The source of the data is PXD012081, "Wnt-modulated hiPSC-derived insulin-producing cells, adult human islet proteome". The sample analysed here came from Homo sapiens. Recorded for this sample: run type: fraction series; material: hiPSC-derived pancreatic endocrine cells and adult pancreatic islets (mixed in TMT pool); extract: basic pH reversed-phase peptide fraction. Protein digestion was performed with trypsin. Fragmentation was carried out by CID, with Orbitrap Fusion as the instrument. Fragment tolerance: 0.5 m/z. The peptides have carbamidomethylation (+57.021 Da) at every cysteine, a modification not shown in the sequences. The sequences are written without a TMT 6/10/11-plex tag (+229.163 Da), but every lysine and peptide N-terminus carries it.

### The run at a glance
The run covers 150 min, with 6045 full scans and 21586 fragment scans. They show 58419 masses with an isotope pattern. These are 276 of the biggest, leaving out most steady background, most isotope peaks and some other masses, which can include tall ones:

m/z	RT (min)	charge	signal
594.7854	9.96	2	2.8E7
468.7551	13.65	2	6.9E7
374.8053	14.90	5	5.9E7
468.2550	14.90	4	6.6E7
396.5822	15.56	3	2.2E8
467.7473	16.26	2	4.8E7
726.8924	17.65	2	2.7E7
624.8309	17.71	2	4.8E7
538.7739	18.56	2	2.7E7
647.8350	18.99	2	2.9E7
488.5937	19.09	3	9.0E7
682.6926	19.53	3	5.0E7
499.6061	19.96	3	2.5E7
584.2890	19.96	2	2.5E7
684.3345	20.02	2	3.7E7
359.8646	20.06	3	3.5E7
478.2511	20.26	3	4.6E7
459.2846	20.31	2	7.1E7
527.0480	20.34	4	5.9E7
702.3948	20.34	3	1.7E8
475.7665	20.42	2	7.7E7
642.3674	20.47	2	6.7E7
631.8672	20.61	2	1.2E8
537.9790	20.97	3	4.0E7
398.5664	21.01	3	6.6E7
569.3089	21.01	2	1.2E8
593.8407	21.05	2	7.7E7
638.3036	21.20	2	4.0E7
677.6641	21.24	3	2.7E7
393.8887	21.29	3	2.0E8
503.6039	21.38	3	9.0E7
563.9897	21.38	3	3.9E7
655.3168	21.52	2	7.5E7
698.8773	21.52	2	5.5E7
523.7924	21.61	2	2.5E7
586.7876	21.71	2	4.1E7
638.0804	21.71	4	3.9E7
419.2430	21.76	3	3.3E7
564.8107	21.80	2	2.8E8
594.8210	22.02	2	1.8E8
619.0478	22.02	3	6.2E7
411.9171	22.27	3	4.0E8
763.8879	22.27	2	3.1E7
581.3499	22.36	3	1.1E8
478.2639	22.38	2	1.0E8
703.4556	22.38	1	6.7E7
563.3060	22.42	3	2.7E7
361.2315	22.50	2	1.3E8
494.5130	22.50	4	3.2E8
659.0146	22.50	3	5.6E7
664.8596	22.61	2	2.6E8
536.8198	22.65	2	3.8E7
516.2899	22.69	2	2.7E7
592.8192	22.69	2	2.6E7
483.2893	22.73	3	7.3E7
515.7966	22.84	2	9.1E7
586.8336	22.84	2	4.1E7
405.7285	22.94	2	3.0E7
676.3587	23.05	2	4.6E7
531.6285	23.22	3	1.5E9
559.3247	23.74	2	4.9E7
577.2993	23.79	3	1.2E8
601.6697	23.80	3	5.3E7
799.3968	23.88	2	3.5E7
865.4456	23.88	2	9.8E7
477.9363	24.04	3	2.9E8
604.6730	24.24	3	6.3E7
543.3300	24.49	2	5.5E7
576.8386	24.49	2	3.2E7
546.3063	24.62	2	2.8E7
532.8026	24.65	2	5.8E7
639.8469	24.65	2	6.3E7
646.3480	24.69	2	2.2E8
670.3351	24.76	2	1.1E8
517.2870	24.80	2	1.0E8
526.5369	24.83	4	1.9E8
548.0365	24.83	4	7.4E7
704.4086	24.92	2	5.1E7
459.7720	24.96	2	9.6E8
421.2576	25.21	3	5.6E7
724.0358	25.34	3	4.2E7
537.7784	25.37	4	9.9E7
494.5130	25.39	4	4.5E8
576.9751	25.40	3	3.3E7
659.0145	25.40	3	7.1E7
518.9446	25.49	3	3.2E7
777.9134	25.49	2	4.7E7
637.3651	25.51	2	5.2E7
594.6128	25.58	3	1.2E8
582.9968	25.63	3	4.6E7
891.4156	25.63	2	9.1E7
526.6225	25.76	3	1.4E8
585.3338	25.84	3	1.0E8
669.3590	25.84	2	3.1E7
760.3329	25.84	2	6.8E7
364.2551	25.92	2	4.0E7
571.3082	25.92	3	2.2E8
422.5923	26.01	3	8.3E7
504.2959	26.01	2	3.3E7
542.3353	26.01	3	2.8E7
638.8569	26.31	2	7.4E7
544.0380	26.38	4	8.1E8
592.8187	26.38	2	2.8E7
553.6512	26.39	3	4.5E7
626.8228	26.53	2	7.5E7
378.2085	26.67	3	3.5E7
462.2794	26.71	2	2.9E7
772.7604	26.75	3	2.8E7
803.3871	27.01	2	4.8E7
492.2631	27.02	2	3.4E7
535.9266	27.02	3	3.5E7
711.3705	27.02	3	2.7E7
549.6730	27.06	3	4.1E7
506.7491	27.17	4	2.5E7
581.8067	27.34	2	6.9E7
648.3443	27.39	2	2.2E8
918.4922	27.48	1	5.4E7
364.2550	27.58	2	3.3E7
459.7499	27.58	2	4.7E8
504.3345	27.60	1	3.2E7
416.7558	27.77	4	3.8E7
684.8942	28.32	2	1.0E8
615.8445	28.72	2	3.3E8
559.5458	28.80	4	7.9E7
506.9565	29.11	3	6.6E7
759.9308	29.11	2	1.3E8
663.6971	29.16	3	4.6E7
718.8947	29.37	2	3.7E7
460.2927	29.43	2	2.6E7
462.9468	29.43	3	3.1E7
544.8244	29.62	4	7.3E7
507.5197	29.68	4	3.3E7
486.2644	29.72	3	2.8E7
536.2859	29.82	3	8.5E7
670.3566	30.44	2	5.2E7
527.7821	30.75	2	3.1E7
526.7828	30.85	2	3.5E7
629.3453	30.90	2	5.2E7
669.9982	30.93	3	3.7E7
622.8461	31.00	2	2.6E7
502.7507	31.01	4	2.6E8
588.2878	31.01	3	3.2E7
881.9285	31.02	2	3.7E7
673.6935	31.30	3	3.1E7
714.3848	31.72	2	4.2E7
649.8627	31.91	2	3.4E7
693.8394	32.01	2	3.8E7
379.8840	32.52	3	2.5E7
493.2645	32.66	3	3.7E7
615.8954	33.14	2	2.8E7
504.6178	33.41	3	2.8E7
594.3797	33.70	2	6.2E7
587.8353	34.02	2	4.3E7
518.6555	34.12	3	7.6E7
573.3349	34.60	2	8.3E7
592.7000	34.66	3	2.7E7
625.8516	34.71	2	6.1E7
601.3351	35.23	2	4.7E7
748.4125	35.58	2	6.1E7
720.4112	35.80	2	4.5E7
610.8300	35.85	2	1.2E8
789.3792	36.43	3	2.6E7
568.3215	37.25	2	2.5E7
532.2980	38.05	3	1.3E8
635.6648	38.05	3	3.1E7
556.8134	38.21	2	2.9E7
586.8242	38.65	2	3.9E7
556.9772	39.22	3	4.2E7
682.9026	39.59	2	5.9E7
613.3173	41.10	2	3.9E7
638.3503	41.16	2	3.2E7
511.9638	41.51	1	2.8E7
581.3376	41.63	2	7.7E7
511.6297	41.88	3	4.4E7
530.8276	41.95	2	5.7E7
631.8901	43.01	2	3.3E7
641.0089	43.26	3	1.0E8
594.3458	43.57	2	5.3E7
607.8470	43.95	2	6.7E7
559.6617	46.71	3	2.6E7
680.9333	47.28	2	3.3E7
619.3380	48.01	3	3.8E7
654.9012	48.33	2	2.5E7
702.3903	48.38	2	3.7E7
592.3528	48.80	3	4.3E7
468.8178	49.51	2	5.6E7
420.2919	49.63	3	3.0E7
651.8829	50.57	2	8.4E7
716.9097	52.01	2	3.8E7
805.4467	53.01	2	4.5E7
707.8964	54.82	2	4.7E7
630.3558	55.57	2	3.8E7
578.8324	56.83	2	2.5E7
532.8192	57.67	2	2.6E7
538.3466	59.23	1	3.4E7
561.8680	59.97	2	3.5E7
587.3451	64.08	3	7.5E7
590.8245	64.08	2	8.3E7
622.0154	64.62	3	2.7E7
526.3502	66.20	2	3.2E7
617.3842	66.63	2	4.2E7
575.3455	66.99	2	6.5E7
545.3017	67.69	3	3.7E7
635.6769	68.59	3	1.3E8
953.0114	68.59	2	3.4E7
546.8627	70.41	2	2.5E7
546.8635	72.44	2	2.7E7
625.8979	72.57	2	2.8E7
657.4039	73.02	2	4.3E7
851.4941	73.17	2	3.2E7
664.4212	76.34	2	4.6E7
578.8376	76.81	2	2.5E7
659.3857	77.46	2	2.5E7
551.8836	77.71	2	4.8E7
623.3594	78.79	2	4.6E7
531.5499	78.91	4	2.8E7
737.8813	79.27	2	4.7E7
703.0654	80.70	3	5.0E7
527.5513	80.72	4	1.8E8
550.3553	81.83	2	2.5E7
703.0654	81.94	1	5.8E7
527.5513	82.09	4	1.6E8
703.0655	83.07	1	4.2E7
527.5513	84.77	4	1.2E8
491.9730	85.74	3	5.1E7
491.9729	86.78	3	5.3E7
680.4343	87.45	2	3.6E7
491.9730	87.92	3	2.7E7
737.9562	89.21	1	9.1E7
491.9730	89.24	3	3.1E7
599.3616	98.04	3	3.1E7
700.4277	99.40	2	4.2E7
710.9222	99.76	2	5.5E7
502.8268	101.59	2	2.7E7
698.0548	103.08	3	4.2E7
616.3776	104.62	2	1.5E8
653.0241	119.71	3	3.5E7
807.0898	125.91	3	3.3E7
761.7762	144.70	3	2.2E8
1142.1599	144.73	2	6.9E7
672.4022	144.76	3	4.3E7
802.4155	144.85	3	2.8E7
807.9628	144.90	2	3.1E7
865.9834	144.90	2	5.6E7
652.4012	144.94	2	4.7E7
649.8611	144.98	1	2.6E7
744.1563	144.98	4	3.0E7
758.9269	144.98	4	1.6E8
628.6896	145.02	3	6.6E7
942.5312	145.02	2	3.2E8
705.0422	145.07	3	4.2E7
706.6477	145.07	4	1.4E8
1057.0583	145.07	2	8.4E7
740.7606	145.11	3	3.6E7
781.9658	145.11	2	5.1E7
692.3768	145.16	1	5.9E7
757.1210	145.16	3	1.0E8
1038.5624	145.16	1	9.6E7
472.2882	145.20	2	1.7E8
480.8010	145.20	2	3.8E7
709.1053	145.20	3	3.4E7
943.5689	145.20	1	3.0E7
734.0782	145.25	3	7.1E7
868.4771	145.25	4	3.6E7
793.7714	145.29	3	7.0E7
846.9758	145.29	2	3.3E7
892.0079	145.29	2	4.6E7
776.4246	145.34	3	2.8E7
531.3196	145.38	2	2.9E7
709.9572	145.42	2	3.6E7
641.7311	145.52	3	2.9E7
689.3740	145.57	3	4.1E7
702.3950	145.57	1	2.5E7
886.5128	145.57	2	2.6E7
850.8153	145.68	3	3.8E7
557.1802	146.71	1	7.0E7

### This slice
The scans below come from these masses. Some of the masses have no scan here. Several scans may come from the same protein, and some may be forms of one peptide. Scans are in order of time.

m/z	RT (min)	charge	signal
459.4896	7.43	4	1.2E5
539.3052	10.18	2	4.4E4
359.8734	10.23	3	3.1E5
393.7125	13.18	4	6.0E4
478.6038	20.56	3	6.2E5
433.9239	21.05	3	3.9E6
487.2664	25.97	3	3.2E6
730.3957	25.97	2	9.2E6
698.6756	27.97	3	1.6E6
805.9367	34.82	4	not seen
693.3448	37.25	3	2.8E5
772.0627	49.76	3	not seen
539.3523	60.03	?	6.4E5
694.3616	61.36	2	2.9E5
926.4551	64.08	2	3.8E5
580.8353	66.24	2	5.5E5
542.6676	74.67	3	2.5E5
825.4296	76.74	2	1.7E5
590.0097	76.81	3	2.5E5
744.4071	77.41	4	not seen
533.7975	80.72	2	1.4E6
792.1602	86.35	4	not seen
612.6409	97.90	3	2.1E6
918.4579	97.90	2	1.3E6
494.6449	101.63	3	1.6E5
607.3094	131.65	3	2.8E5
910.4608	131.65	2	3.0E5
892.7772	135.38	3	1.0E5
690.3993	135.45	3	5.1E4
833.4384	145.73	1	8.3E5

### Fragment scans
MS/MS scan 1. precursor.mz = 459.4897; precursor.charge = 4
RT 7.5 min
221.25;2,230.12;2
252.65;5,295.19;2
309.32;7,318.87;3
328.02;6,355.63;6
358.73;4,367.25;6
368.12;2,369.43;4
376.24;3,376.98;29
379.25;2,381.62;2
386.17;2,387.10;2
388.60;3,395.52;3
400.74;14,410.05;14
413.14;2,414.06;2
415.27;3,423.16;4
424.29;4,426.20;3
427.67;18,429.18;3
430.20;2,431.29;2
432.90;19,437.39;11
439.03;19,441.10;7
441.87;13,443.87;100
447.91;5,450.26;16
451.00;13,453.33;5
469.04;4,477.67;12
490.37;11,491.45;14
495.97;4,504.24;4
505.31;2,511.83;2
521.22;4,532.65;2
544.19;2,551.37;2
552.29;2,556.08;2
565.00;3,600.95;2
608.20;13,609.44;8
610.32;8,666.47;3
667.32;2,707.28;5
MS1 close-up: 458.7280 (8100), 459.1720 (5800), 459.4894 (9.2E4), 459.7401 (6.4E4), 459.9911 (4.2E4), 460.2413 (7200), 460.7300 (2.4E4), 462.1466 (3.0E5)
Suggested sequence: HHLVQHM(+15.99)VSAM(+15.99)QR
Confidence: 99%
Ions assigned:
367.25,b1
368.12,b1 iso1
376.98,b7 3+
410.05,b8 3+
427.67,y7 2+
450.26,y3
490.37,y12 3+
491.45,b6 2+
521.22,y4
608.20,y5
666.47,y11 2+
707.28,y6

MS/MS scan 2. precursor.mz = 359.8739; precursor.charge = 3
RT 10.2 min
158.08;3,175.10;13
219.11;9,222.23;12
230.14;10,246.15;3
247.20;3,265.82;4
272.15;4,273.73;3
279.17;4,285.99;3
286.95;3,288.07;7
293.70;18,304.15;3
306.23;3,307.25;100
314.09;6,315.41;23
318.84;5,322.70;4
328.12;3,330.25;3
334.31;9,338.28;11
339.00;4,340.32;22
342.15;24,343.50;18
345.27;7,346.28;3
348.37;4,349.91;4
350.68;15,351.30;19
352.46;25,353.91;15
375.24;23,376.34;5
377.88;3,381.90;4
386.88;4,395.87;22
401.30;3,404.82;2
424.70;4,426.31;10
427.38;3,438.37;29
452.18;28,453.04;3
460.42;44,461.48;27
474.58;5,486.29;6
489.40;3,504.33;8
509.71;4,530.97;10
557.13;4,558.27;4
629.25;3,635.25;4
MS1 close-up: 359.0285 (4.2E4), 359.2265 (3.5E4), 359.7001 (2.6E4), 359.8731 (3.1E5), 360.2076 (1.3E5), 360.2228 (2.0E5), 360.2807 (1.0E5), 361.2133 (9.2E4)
Suggested sequence: GRMESIR
Confidence: 99%
Ions assigned:
175.10,y1
222.23,b2 2+
352.46,b4 2+
353.91,prec-H2O 3+
375.24,y3
376.34,y3 iso1
395.87,b5 2+
426.31,b2-NH3
427.38,b2-NH3 iso1
452.18,b6 2+
504.33,y4
635.25,y5

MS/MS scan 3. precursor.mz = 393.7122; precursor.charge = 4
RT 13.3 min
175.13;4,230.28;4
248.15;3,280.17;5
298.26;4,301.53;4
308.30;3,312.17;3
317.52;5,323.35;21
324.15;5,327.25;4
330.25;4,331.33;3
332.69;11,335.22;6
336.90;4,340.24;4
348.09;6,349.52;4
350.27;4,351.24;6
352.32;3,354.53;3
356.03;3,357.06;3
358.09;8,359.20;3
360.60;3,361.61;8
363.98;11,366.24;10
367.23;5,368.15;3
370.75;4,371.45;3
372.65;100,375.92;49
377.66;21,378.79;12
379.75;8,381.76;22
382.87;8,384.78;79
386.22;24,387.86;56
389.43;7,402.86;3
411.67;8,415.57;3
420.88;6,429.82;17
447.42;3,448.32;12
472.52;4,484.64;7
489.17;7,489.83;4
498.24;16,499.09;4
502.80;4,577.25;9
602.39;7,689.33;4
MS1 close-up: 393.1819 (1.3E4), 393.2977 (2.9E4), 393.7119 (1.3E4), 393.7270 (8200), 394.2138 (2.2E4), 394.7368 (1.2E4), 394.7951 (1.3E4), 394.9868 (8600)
Suggested sequence: RNTGLSHELCR
Confidence: 40%
Ions assigned:
175.13,y1
332.69,b7 3+
335.22,y2
375.92,b8 3+
377.66,b5-NH3 2+ or b5-H2O 2+
386.22,b1 or b5 2+
429.82,b6 2+
448.32,y3
498.24,b7 2+
577.25,y4

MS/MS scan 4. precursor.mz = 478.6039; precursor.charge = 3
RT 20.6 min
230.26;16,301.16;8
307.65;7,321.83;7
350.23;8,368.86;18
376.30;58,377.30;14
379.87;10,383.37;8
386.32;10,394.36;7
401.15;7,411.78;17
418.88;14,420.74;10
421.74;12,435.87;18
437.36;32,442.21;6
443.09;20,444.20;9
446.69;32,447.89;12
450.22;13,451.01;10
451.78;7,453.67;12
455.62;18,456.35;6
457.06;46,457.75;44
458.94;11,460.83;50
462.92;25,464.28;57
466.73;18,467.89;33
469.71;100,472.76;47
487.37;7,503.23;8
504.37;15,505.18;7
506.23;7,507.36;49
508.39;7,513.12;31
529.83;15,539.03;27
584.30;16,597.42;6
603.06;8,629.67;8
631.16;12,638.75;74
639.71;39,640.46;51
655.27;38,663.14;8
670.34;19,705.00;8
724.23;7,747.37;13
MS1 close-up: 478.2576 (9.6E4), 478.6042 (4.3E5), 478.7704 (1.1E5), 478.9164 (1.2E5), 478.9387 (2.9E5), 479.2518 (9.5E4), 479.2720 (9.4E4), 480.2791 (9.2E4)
Suggested sequence: RSQYYMK
Confidence: 98%
Ions assigned:
301.16,b3 2+
376.30,y1
377.30,y1 iso1
386.32,b1
456.35,b2-NH3
464.28,b5 2+
472.76,prec-H2O 3+
507.36,y2
508.39,y2 iso1
529.83,b6 2+
584.30,b3-NH3
670.34,y3

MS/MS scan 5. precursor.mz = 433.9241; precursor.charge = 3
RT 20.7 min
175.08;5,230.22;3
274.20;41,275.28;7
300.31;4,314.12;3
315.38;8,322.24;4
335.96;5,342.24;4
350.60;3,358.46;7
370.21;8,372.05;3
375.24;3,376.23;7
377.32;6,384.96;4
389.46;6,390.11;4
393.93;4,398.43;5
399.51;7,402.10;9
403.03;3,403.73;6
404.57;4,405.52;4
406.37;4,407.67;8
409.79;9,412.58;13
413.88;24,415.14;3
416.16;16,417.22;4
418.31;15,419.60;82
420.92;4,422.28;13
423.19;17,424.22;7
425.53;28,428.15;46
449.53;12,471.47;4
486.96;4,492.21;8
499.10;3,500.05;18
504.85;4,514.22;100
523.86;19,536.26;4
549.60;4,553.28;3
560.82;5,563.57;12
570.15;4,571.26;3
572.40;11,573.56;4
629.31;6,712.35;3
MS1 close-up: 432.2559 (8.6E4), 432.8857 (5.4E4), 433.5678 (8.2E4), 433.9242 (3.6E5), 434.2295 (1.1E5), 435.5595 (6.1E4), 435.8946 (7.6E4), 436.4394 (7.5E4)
Suggested sequence: RIATPEEVR
Confidence: 95%
Ions assigned:
175.08,y1
274.20,y2
428.15,prec-H2O 3+
449.53,b6 2+
514.22,b7 2+
563.57,b8 2+
629.31,y5

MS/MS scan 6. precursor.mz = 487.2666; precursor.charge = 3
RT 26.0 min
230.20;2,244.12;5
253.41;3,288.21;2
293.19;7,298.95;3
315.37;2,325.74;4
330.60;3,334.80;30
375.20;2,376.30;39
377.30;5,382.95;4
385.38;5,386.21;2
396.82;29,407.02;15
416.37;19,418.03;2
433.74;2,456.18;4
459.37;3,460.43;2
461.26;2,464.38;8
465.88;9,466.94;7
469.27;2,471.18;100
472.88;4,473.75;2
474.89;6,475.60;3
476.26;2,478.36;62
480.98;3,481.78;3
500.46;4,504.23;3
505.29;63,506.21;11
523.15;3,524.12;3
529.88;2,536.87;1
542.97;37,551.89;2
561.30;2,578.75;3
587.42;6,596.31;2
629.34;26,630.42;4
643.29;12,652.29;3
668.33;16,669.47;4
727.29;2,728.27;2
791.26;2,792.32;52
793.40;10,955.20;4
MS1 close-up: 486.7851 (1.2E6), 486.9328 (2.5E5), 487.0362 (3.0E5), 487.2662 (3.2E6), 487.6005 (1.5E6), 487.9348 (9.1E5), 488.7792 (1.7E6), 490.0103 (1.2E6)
Suggested sequence: QAAEYYEK
Confidence: 99%
Ions assigned:
334.80,y3 2+
376.30,y1
377.30,y1 iso1
396.82,b5 2+
416.37,y4 2+
478.36,b6 2+
505.29,y2
506.21,y2 iso1
542.97,b7 2+
629.34,b4
630.42,b4 iso1
668.33,y3
669.47,y3 iso1
792.32,b5
793.40,b5 iso1

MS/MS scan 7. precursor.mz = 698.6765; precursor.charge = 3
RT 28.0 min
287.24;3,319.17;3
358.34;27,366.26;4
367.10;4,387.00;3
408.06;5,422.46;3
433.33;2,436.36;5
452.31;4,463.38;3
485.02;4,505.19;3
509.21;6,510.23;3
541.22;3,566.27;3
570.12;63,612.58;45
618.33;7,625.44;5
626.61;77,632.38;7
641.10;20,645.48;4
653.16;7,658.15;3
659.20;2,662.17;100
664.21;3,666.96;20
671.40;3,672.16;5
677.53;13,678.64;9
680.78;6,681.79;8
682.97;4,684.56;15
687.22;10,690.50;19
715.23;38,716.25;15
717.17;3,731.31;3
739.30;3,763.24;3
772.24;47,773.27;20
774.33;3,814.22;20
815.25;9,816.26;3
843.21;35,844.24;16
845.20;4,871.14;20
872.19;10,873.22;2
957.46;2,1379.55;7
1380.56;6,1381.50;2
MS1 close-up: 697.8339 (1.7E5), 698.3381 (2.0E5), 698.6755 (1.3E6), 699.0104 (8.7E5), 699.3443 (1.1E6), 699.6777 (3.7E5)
Suggested sequence: GP(+15.99)P(+15.99)GPM(+15.99)GPP(+15.99)GLAGPP(+15.99)GESGR
Confidence: 40%
Could also be: GPP(+15.99)GP(+15.99)M(+15.99)GPP(+15.99)GLAGPP(+15.99)GESGR (20%); GP(+15.99)P(+15.99)GP(+15.99)MGPP(+15.99)GLAGPP(+15.99)GESGR (10%)
The fragments leave the site open.
Ions assigned (best match):
358.34,y7 2+
505.19,y5
570.12,b4
612.58,y13 2+
626.61,b11 2+
641.10,y14 2+
662.17,b12 2+
690.50,b13 2+
715.23,y7
716.25,y7 iso1
772.24,y8
773.27,y8 iso1
814.22,b6
815.25,b6 iso1
843.21,y9
844.24,y9 iso1
871.14,b7
872.19,b7 iso1
1379.55,b13
1380.56,b13 iso1

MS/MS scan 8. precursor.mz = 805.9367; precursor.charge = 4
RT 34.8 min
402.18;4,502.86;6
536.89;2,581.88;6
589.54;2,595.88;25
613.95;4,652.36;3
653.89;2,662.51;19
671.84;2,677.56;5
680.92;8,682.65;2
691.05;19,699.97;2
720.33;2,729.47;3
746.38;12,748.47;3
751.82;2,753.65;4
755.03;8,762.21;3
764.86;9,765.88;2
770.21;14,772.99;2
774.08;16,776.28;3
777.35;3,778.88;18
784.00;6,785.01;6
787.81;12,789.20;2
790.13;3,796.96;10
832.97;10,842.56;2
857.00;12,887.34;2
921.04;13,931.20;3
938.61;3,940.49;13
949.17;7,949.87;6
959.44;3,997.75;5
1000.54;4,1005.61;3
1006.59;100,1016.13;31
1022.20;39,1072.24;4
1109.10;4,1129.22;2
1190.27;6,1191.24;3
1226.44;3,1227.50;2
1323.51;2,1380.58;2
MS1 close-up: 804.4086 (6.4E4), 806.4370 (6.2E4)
Suggested sequence: unknown

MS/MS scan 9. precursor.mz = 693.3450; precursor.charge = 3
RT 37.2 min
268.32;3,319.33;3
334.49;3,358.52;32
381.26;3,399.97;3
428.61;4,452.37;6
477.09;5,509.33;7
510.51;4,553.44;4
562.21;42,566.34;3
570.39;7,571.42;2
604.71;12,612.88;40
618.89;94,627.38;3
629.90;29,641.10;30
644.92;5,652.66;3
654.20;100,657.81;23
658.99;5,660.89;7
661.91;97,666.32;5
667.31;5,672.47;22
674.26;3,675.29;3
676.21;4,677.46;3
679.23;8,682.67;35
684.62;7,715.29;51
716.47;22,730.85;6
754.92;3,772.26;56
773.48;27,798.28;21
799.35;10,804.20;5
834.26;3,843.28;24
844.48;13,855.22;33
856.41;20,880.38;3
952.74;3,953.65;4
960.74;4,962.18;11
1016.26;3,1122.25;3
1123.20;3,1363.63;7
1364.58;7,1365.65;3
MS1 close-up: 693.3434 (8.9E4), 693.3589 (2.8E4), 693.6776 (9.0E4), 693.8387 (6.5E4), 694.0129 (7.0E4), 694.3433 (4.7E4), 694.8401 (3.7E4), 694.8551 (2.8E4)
Suggested sequence: GP(+15.99)P(+15.99)GPMGPP(+15.99)GLAGPP(+15.99)GESGR
Confidence: 60%
Ions assigned:
562.21,b10 2+
641.10,y14 2+
654.20,b12 2+
682.67,b13 2+
715.29,y7
716.47,y7 iso1
730.85,b14 2+
754.92,y16 2+
772.26,y8
798.28,b6
799.35,b6 iso1
843.28,y9
844.48,y9 iso1
855.22,b7
856.41,b7 iso1
880.38,b17 2+
1363.63,b13
1364.58,b13 iso1

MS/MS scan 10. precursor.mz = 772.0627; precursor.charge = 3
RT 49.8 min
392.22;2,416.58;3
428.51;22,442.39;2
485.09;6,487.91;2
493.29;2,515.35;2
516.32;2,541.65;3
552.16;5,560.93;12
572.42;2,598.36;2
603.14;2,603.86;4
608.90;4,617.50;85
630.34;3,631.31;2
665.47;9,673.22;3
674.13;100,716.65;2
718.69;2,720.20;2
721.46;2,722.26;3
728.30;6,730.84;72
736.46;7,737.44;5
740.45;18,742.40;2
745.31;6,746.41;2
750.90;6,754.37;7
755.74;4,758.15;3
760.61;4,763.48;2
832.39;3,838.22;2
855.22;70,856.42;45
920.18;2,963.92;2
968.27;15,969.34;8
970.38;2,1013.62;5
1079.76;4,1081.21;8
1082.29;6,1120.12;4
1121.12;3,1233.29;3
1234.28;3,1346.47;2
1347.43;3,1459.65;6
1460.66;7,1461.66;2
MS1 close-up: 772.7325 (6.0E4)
Suggested sequence: TNDANSCQIIIPQNQVNR
Confidence: 99%
Ions assigned:
428.51,y7 2+
560.93,b8 2+
617.50,b9 2+
630.34,y5
665.47,b10-NH3 2+
674.13,b10 2+
730.84,b11 2+
745.31,b5
746.41,b5 iso1
758.15,y6
832.39,b6
838.22,y7-NH3
855.22,y7
856.42,y7 iso1
963.92,b15 2+
968.27,y8
969.34,y8 iso1
1081.21,y9
1082.29,y9 iso1
1120.12,b8
1121.12,b8 iso1
1233.29,b9
1234.28,b9 iso1
1346.47,b10
1459.65,b11

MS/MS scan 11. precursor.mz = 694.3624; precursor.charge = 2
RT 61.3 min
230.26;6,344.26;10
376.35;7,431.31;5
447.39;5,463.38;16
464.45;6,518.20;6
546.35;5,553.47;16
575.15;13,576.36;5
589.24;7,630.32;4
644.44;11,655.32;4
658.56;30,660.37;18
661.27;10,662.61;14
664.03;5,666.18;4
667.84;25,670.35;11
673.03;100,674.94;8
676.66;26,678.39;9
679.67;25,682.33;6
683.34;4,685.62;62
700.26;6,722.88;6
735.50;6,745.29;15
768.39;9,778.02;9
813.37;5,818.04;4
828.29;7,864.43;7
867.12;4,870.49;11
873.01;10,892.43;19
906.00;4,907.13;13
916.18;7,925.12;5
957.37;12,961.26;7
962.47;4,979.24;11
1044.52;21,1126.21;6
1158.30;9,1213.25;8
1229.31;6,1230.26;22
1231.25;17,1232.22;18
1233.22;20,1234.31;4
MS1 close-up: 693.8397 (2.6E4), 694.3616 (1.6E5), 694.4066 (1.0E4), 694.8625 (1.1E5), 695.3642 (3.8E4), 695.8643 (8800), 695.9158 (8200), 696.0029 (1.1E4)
Suggested sequence: NSSGLGFSFSR
Confidence: 99%
Ions assigned:
344.26,b1
431.31,b2
518.20,b3
575.15,b4
670.35,b5-H2O
682.33,y6-H2O
685.62,prec-H2O 2+
700.26,y6
745.29,b6
813.37,y7
864.43,a7
870.49,y8
892.43,b7
957.37,y9
961.26,b8-H2O
979.24,b8
1044.52,y10

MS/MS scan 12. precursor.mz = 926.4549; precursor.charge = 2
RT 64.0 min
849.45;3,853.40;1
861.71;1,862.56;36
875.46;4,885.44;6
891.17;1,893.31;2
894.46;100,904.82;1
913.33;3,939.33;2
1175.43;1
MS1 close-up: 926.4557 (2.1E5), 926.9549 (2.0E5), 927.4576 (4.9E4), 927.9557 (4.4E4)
Suggested sequence: M(+15.99)AGTAFDFENM(+15.99)K
Confidence: 60%
Ions assigned:
913.33,y5
939.33,b7

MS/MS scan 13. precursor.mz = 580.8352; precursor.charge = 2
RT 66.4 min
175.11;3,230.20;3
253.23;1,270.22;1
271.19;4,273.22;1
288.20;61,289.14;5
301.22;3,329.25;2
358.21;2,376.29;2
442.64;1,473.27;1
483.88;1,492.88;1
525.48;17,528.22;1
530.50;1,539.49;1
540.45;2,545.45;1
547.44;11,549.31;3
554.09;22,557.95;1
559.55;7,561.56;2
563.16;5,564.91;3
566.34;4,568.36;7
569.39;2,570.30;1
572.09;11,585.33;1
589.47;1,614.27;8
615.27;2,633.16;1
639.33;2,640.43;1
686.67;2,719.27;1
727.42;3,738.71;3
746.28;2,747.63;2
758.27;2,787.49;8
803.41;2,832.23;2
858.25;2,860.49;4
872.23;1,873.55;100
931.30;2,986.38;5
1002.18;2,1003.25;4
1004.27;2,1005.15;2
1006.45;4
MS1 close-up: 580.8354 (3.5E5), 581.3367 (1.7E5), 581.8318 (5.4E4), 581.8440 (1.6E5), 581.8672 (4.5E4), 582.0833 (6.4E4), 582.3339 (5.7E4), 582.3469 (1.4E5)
Suggested sequence: VIGDLMQR
Confidence: 90%
Ions assigned:
175.11,y1
301.22,a1
547.44,y4
572.09,prec-H2O 2+
614.27,b4
615.27,b4 iso1
727.42,b5
832.23,y7
986.38,b7

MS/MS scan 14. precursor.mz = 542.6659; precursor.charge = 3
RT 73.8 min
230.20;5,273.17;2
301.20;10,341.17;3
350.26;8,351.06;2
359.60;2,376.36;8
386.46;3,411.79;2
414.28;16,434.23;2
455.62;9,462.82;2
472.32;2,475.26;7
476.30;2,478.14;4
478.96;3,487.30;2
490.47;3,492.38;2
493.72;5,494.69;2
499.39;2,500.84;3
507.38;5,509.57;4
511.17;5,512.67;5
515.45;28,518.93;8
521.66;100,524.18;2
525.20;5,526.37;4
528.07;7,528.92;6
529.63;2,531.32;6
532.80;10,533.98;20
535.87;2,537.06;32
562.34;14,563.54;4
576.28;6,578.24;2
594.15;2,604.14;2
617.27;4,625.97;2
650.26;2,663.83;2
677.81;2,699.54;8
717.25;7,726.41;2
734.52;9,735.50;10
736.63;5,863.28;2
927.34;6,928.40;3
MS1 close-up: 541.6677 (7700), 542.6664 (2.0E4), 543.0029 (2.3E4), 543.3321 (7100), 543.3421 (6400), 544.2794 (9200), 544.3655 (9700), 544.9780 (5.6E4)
Suggested sequence: LM(+15.99)NLPLHSVK
Confidence: 99%
Ions assigned:
376.36,y1
455.62,y6 2+ or b6-H2O 2+
475.26,y2
476.30,y2 iso1
532.80,b7 2+
537.06,prec-H2O 3+
562.34,y3
563.54,y3 iso1
604.14,b3
717.25,b4

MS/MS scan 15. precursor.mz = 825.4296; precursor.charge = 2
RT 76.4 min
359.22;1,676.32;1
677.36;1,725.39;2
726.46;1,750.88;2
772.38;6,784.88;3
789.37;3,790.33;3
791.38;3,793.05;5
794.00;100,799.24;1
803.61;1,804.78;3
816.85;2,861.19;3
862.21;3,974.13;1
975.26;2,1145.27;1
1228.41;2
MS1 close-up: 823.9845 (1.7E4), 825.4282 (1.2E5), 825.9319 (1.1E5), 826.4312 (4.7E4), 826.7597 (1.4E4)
Suggested sequence: EM(+15.99)GIIPSWGGTTR
Confidence: 90%
Ions assigned:
676.32,b4
772.38,b5-NH3
789.37,b5
861.19,y8

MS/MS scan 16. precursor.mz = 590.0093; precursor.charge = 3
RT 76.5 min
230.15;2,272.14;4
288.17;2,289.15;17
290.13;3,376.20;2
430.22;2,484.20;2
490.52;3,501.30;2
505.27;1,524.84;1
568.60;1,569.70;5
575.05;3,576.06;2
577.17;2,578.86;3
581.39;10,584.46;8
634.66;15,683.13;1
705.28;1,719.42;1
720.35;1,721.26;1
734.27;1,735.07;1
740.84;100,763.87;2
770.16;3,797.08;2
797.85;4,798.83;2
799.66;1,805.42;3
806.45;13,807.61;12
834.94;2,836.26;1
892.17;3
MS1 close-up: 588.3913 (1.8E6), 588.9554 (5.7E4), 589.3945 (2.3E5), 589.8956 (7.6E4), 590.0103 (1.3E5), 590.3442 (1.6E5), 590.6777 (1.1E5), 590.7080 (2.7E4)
Suggested sequence: TVFGYLKPDNR
Confidence: 99%
Ions assigned:
272.14,y2-NH3
289.15,y2
634.66,b7 2+
740.84,b9 2+

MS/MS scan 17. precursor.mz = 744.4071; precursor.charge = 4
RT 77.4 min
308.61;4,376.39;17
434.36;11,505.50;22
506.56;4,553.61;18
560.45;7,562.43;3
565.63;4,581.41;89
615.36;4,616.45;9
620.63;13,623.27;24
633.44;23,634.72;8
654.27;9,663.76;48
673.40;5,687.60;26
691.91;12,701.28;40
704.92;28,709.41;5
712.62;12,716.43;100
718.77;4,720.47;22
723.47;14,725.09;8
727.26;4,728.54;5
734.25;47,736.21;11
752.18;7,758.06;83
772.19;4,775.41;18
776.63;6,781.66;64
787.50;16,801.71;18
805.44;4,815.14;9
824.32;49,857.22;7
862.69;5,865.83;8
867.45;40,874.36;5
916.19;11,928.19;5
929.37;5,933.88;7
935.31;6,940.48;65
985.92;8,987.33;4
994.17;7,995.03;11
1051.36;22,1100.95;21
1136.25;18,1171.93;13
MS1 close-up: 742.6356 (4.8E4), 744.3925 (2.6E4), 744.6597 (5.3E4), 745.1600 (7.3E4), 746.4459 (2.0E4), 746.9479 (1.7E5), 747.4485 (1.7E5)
Suggested sequence: CATPLKDEERAEEIVAAQEK
Confidence: 99%
Ions assigned:
376.39,y1
505.50,y2
506.56,y2 iso1
562.43,b3
565.63,b6 2+
615.36,y3-H2O
616.45,y3-NH3 or y14 3+
620.63,b12 3+
623.27,b7 2+ or y9 2+
633.44,y3
663.76,b13 3+
687.60,b8 2+ or y4-NH3
701.28,b14 3+
734.25,b15 3+
758.06,b16 3+
775.41,y5
781.66,b17 3+
801.71,y12 2+
824.32,b18 3+
862.69,y19 3+
867.45,b19 3+
1051.36,b14 2+
1100.95,b15 2+
1136.25,b16 2+
1171.93,b17 2+

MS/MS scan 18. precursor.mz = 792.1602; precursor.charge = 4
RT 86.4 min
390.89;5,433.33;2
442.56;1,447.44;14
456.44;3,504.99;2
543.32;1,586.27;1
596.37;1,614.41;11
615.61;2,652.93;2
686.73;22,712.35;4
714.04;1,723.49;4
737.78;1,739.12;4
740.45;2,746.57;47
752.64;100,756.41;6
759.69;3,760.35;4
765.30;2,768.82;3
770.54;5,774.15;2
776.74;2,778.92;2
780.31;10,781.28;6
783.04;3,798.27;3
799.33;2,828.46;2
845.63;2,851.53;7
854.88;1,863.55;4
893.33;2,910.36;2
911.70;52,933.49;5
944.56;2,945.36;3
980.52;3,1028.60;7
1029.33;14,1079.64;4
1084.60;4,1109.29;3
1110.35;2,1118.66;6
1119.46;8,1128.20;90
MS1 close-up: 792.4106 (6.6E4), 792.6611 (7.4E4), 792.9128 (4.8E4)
Suggested sequence: EPSAPSIPTPAYQSSPAGGHAPTPPTPAPR
Confidence: 90%
Ions assigned:
614.41,b4
686.73,y21 3+
712.35,y15 2+
752.64,y23 3+
780.31,b6-H2O
781.28,b6-H2O iso1
911.70,b7 or b16-H2O 2+
933.49,y9
1029.33,y21 2+
1079.64,y22 2+
1119.46,y23-H2O 2+ or y23-NH3 2+
1128.20,y23 2+

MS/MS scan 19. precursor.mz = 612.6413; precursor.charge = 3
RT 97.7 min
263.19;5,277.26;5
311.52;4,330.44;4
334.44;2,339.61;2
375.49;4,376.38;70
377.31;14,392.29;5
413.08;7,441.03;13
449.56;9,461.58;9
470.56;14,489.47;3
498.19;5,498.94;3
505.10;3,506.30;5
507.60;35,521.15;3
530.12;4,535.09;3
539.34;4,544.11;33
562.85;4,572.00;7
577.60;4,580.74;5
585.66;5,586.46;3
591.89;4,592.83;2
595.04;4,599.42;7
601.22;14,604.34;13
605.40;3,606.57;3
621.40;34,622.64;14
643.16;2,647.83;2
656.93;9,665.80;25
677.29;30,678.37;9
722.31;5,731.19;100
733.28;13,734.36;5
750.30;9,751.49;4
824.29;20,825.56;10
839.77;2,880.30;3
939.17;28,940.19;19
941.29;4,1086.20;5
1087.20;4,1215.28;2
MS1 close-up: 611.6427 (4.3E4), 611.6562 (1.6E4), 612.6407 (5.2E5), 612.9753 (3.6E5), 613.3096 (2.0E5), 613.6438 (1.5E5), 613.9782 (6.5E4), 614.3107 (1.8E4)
Suggested sequence: M(+15.99)AGTAFDFENMK
Confidence: 99%
Ions assigned:
376.38,y1
449.56,y5 2+
470.56,b7 2+
507.60,y2
544.11,b8 2+
604.34,y3-NH3
605.40,y3-NH3 iso1
621.40,y3
677.29,b5
678.37,b5 iso1
731.19,b11 2+
733.28,y4-NH3
734.36,y4-NH3 iso1
750.30,y4
751.49,y4 iso1
824.29,b6

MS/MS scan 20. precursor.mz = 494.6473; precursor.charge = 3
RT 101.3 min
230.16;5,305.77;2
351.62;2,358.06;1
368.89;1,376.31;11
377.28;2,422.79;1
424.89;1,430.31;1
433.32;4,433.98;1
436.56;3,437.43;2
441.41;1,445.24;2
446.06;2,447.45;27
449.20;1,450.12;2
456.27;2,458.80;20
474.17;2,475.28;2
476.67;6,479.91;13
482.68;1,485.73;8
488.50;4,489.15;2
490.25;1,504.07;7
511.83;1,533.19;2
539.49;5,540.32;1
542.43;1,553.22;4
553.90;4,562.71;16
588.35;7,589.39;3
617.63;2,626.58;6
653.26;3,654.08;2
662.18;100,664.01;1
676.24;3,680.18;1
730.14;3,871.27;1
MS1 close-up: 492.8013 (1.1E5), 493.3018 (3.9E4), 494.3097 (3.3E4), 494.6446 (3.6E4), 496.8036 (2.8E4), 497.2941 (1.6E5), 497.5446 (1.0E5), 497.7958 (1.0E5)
Suggested sequence: FSVKEGK
Confidence: 20%
Could also be: QFFLELVK (20%); ERHIQ(+0.98)LVK (10%)
More than one sequence is compatible with the scan.
Ions assigned (best match):
376.31,y1
433.32,y2
562.71,y3

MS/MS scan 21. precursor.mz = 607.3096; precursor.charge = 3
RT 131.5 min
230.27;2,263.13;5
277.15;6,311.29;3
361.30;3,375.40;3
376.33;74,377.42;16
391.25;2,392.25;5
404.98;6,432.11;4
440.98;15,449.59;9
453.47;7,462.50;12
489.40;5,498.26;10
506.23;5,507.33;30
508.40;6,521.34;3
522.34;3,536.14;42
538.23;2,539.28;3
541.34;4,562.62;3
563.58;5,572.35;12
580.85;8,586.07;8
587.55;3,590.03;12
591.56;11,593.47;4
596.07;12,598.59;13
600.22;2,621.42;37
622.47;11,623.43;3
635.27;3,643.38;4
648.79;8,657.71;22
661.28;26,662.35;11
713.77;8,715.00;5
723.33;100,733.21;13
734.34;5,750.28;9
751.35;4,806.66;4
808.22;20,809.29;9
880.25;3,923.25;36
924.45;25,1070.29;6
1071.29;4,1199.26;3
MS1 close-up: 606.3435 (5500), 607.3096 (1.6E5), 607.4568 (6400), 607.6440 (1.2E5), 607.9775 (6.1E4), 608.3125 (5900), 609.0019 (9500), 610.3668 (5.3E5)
Compared with scan 19, this peptide measures about 16.00 Da lighter. The peaks in common include scan 19's y1, y2, y3, y4 and y5 2+. Shifted by that mass, divided by the ion's charge: scan 19's b5 to 661.28, b6 to 808.22, b7 2+ to 462.50, b8 2+ to 536.14.
Suggested sequence: MAGTAFDFENMK
Confidence: 99%
Ions assigned:
311.29,y3 2+
361.30,b1
376.33,y1
377.42,y1 iso1
432.11,b2
449.59,y5 2+
462.50,b7 2+
507.33,y2
508.40,y2 iso1
536.14,b8 2+
590.03,b4
600.22,b9 2+
621.42,y3
622.47,y3 iso1
661.28,b5
662.35,b5 iso1
713.77,b11-H2O 2+
733.21,y4-NH3
734.34,y4-NH3 iso1
750.28,y4
751.35,y4 iso1
808.22,b6
809.29,b6 iso1
923.25,b7
924.45,b7 iso1
1070.29,b8
1071.29,b8 iso1

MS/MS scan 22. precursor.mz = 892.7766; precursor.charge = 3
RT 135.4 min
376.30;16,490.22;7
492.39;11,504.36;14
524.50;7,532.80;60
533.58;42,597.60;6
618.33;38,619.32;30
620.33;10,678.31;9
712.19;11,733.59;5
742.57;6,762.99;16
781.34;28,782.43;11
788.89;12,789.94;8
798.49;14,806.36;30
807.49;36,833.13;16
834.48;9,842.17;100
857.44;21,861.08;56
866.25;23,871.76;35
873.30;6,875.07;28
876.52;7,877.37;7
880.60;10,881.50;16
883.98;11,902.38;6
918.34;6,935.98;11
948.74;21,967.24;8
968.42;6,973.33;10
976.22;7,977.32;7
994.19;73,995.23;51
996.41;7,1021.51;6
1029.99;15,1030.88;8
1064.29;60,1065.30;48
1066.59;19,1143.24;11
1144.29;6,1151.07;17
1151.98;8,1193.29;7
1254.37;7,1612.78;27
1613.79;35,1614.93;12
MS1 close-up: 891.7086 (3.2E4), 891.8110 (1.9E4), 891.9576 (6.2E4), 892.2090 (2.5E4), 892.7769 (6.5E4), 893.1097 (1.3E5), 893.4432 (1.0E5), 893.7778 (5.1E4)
Suggested sequence: YVWQSTPYNDEPWYNQK
Confidence: 99%
Ions assigned:
376.30,y1
492.39,b2
504.36,y2
532.80,y6 2+
618.33,y3
678.31,b3
712.19,y9 2+
742.57,b10 2+
781.34,y4
782.43,y4 iso1
806.36,b4
842.17,y11 2+
876.52,b5-NH3
935.98,y13 2+
948.74,b13 2+
967.24,y5
968.42,y5 iso1
994.19,b6
995.23,b6 iso1
1029.99,b14 2+
1064.29,y6
1065.30,y6 iso1
1151.07,b16 2+
1254.37,b8
1612.78,b11

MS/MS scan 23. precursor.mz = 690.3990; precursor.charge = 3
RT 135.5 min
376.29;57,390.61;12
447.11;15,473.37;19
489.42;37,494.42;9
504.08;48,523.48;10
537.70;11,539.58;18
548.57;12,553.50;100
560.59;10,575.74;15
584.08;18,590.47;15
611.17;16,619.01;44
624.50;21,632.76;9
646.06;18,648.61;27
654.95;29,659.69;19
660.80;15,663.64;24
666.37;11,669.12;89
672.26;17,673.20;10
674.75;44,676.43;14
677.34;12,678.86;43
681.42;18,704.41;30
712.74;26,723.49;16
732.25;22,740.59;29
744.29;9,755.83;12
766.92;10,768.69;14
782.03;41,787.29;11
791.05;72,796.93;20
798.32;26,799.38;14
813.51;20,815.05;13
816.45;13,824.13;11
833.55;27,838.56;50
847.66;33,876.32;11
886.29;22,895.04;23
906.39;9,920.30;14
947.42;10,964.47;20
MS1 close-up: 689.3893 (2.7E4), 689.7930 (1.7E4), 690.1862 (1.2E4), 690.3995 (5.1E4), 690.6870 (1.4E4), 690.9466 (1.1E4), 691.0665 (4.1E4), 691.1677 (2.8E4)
Suggested sequence: LIHADINVMENTIK
Confidence: 99%
Ions assigned:
376.29,y1
489.42,y2
504.08,b7 2+
553.50,b8 2+
590.47,y3
619.01,b9 2+
646.06,y9 2+
704.41,y4
740.59,b11 2+
782.03,b12-H2O 2+
791.05,b12 2+
816.45,y5-NH3
833.55,y5
838.56,b13-H2O 2+
847.66,b13 2+
964.47,y6

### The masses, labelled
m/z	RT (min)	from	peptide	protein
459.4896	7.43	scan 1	HHLVQHM(+15.99)VSAM(+15.99)QR	TRRAP
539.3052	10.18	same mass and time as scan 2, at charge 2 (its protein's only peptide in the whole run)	GRMESIR	GSTA2 (rests on one peptide)
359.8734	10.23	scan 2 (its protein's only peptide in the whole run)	GRMESIR	GSTA2 (rests on one peptide)
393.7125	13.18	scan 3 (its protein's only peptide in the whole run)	RNTGLSHELCR (only a guess)	NCKIPSD, if the peptide is right (rests on one peptide)
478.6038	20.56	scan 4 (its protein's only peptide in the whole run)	RSQYYMK	NCBP3 (rests on one peptide)
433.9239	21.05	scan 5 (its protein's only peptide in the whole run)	RIATPEEVR	BAZ2A (rests on one peptide)
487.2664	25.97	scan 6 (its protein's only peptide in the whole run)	QAAEYYEK	IFIT5 (rests on one peptide)
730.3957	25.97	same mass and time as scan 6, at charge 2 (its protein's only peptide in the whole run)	QAAEYYEK	IFIT5 (rests on one peptide)
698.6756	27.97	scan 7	GP(+15.99)P(+15.99)GPM(+15.99)GPP(+15.99)GLAGPP(+15.99)GESGR (only a guess)	COL1A1, if the peptide is right
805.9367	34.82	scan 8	unknown	-
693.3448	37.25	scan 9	GP(+15.99)P(+15.99)GPMGPP(+15.99)GLAGPP(+15.99)GESGR (uncertain)	COL1A1, if the peptide is right
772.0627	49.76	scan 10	TNDANSCQIIIPQNQVNR	GDI1 (or a close relative)
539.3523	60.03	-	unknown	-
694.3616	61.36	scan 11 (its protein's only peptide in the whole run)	NSSGLGFSFSR	PTPN13 (rests on one peptide)
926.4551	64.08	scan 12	M(+15.99)AGTAFDFENM(+15.99)K (uncertain)	GDI1, if the peptide is right
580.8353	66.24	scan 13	VIGDLMQR	FHIP2B
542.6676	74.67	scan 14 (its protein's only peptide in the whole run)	LM(+15.99)NLPLHSVK	NIBAN1 (rests on one peptide)
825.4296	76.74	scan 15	EM(+15.99)GIIPSWGGTTR	ECHDC1
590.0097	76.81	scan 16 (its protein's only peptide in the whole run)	TVFGYLKPDNR	SCML2 (rests on one peptide)
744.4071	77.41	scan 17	CATPLKDEERAEEIVAAQEK	TRRAP
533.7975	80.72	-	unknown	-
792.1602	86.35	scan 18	EPSAPSIPTPAYQSSPAGGHAPTPPTPAPR	PDCD6IP
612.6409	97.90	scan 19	M(+15.99)AGTAFDFENMK	GDI1
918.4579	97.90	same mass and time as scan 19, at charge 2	M(+15.99)AGTAFDFENMK	GDI1
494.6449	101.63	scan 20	FSVKEGK (only a guess)	-
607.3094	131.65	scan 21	MAGTAFDFENMK	GDI1
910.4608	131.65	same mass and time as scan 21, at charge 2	MAGTAFDFENMK	GDI1
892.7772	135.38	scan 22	YVWQSTPYNDEPWYNQK	ATP11C
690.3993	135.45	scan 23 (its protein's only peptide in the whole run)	LIHADINVMENTIK	ZC4H2 (rests on one peptide)
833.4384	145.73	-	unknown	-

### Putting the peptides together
- Scans 1 and 17: 2 peptides of Transformation/transcription domain-associated protein (TRRAP, Q9Y4A5). These scans cover residues 1217-1236 and 1979-1991 of its 3859 residues.
- Scans 10, 19 and 21: 2 peptides of Rab GDP dissociation inhibitor alpha (GDI1, P31150). These scans cover residues 311-328 and 424-435 of its 447 residues. 1 of the peptides could also come from a close relative. Scan 12 may belong here too.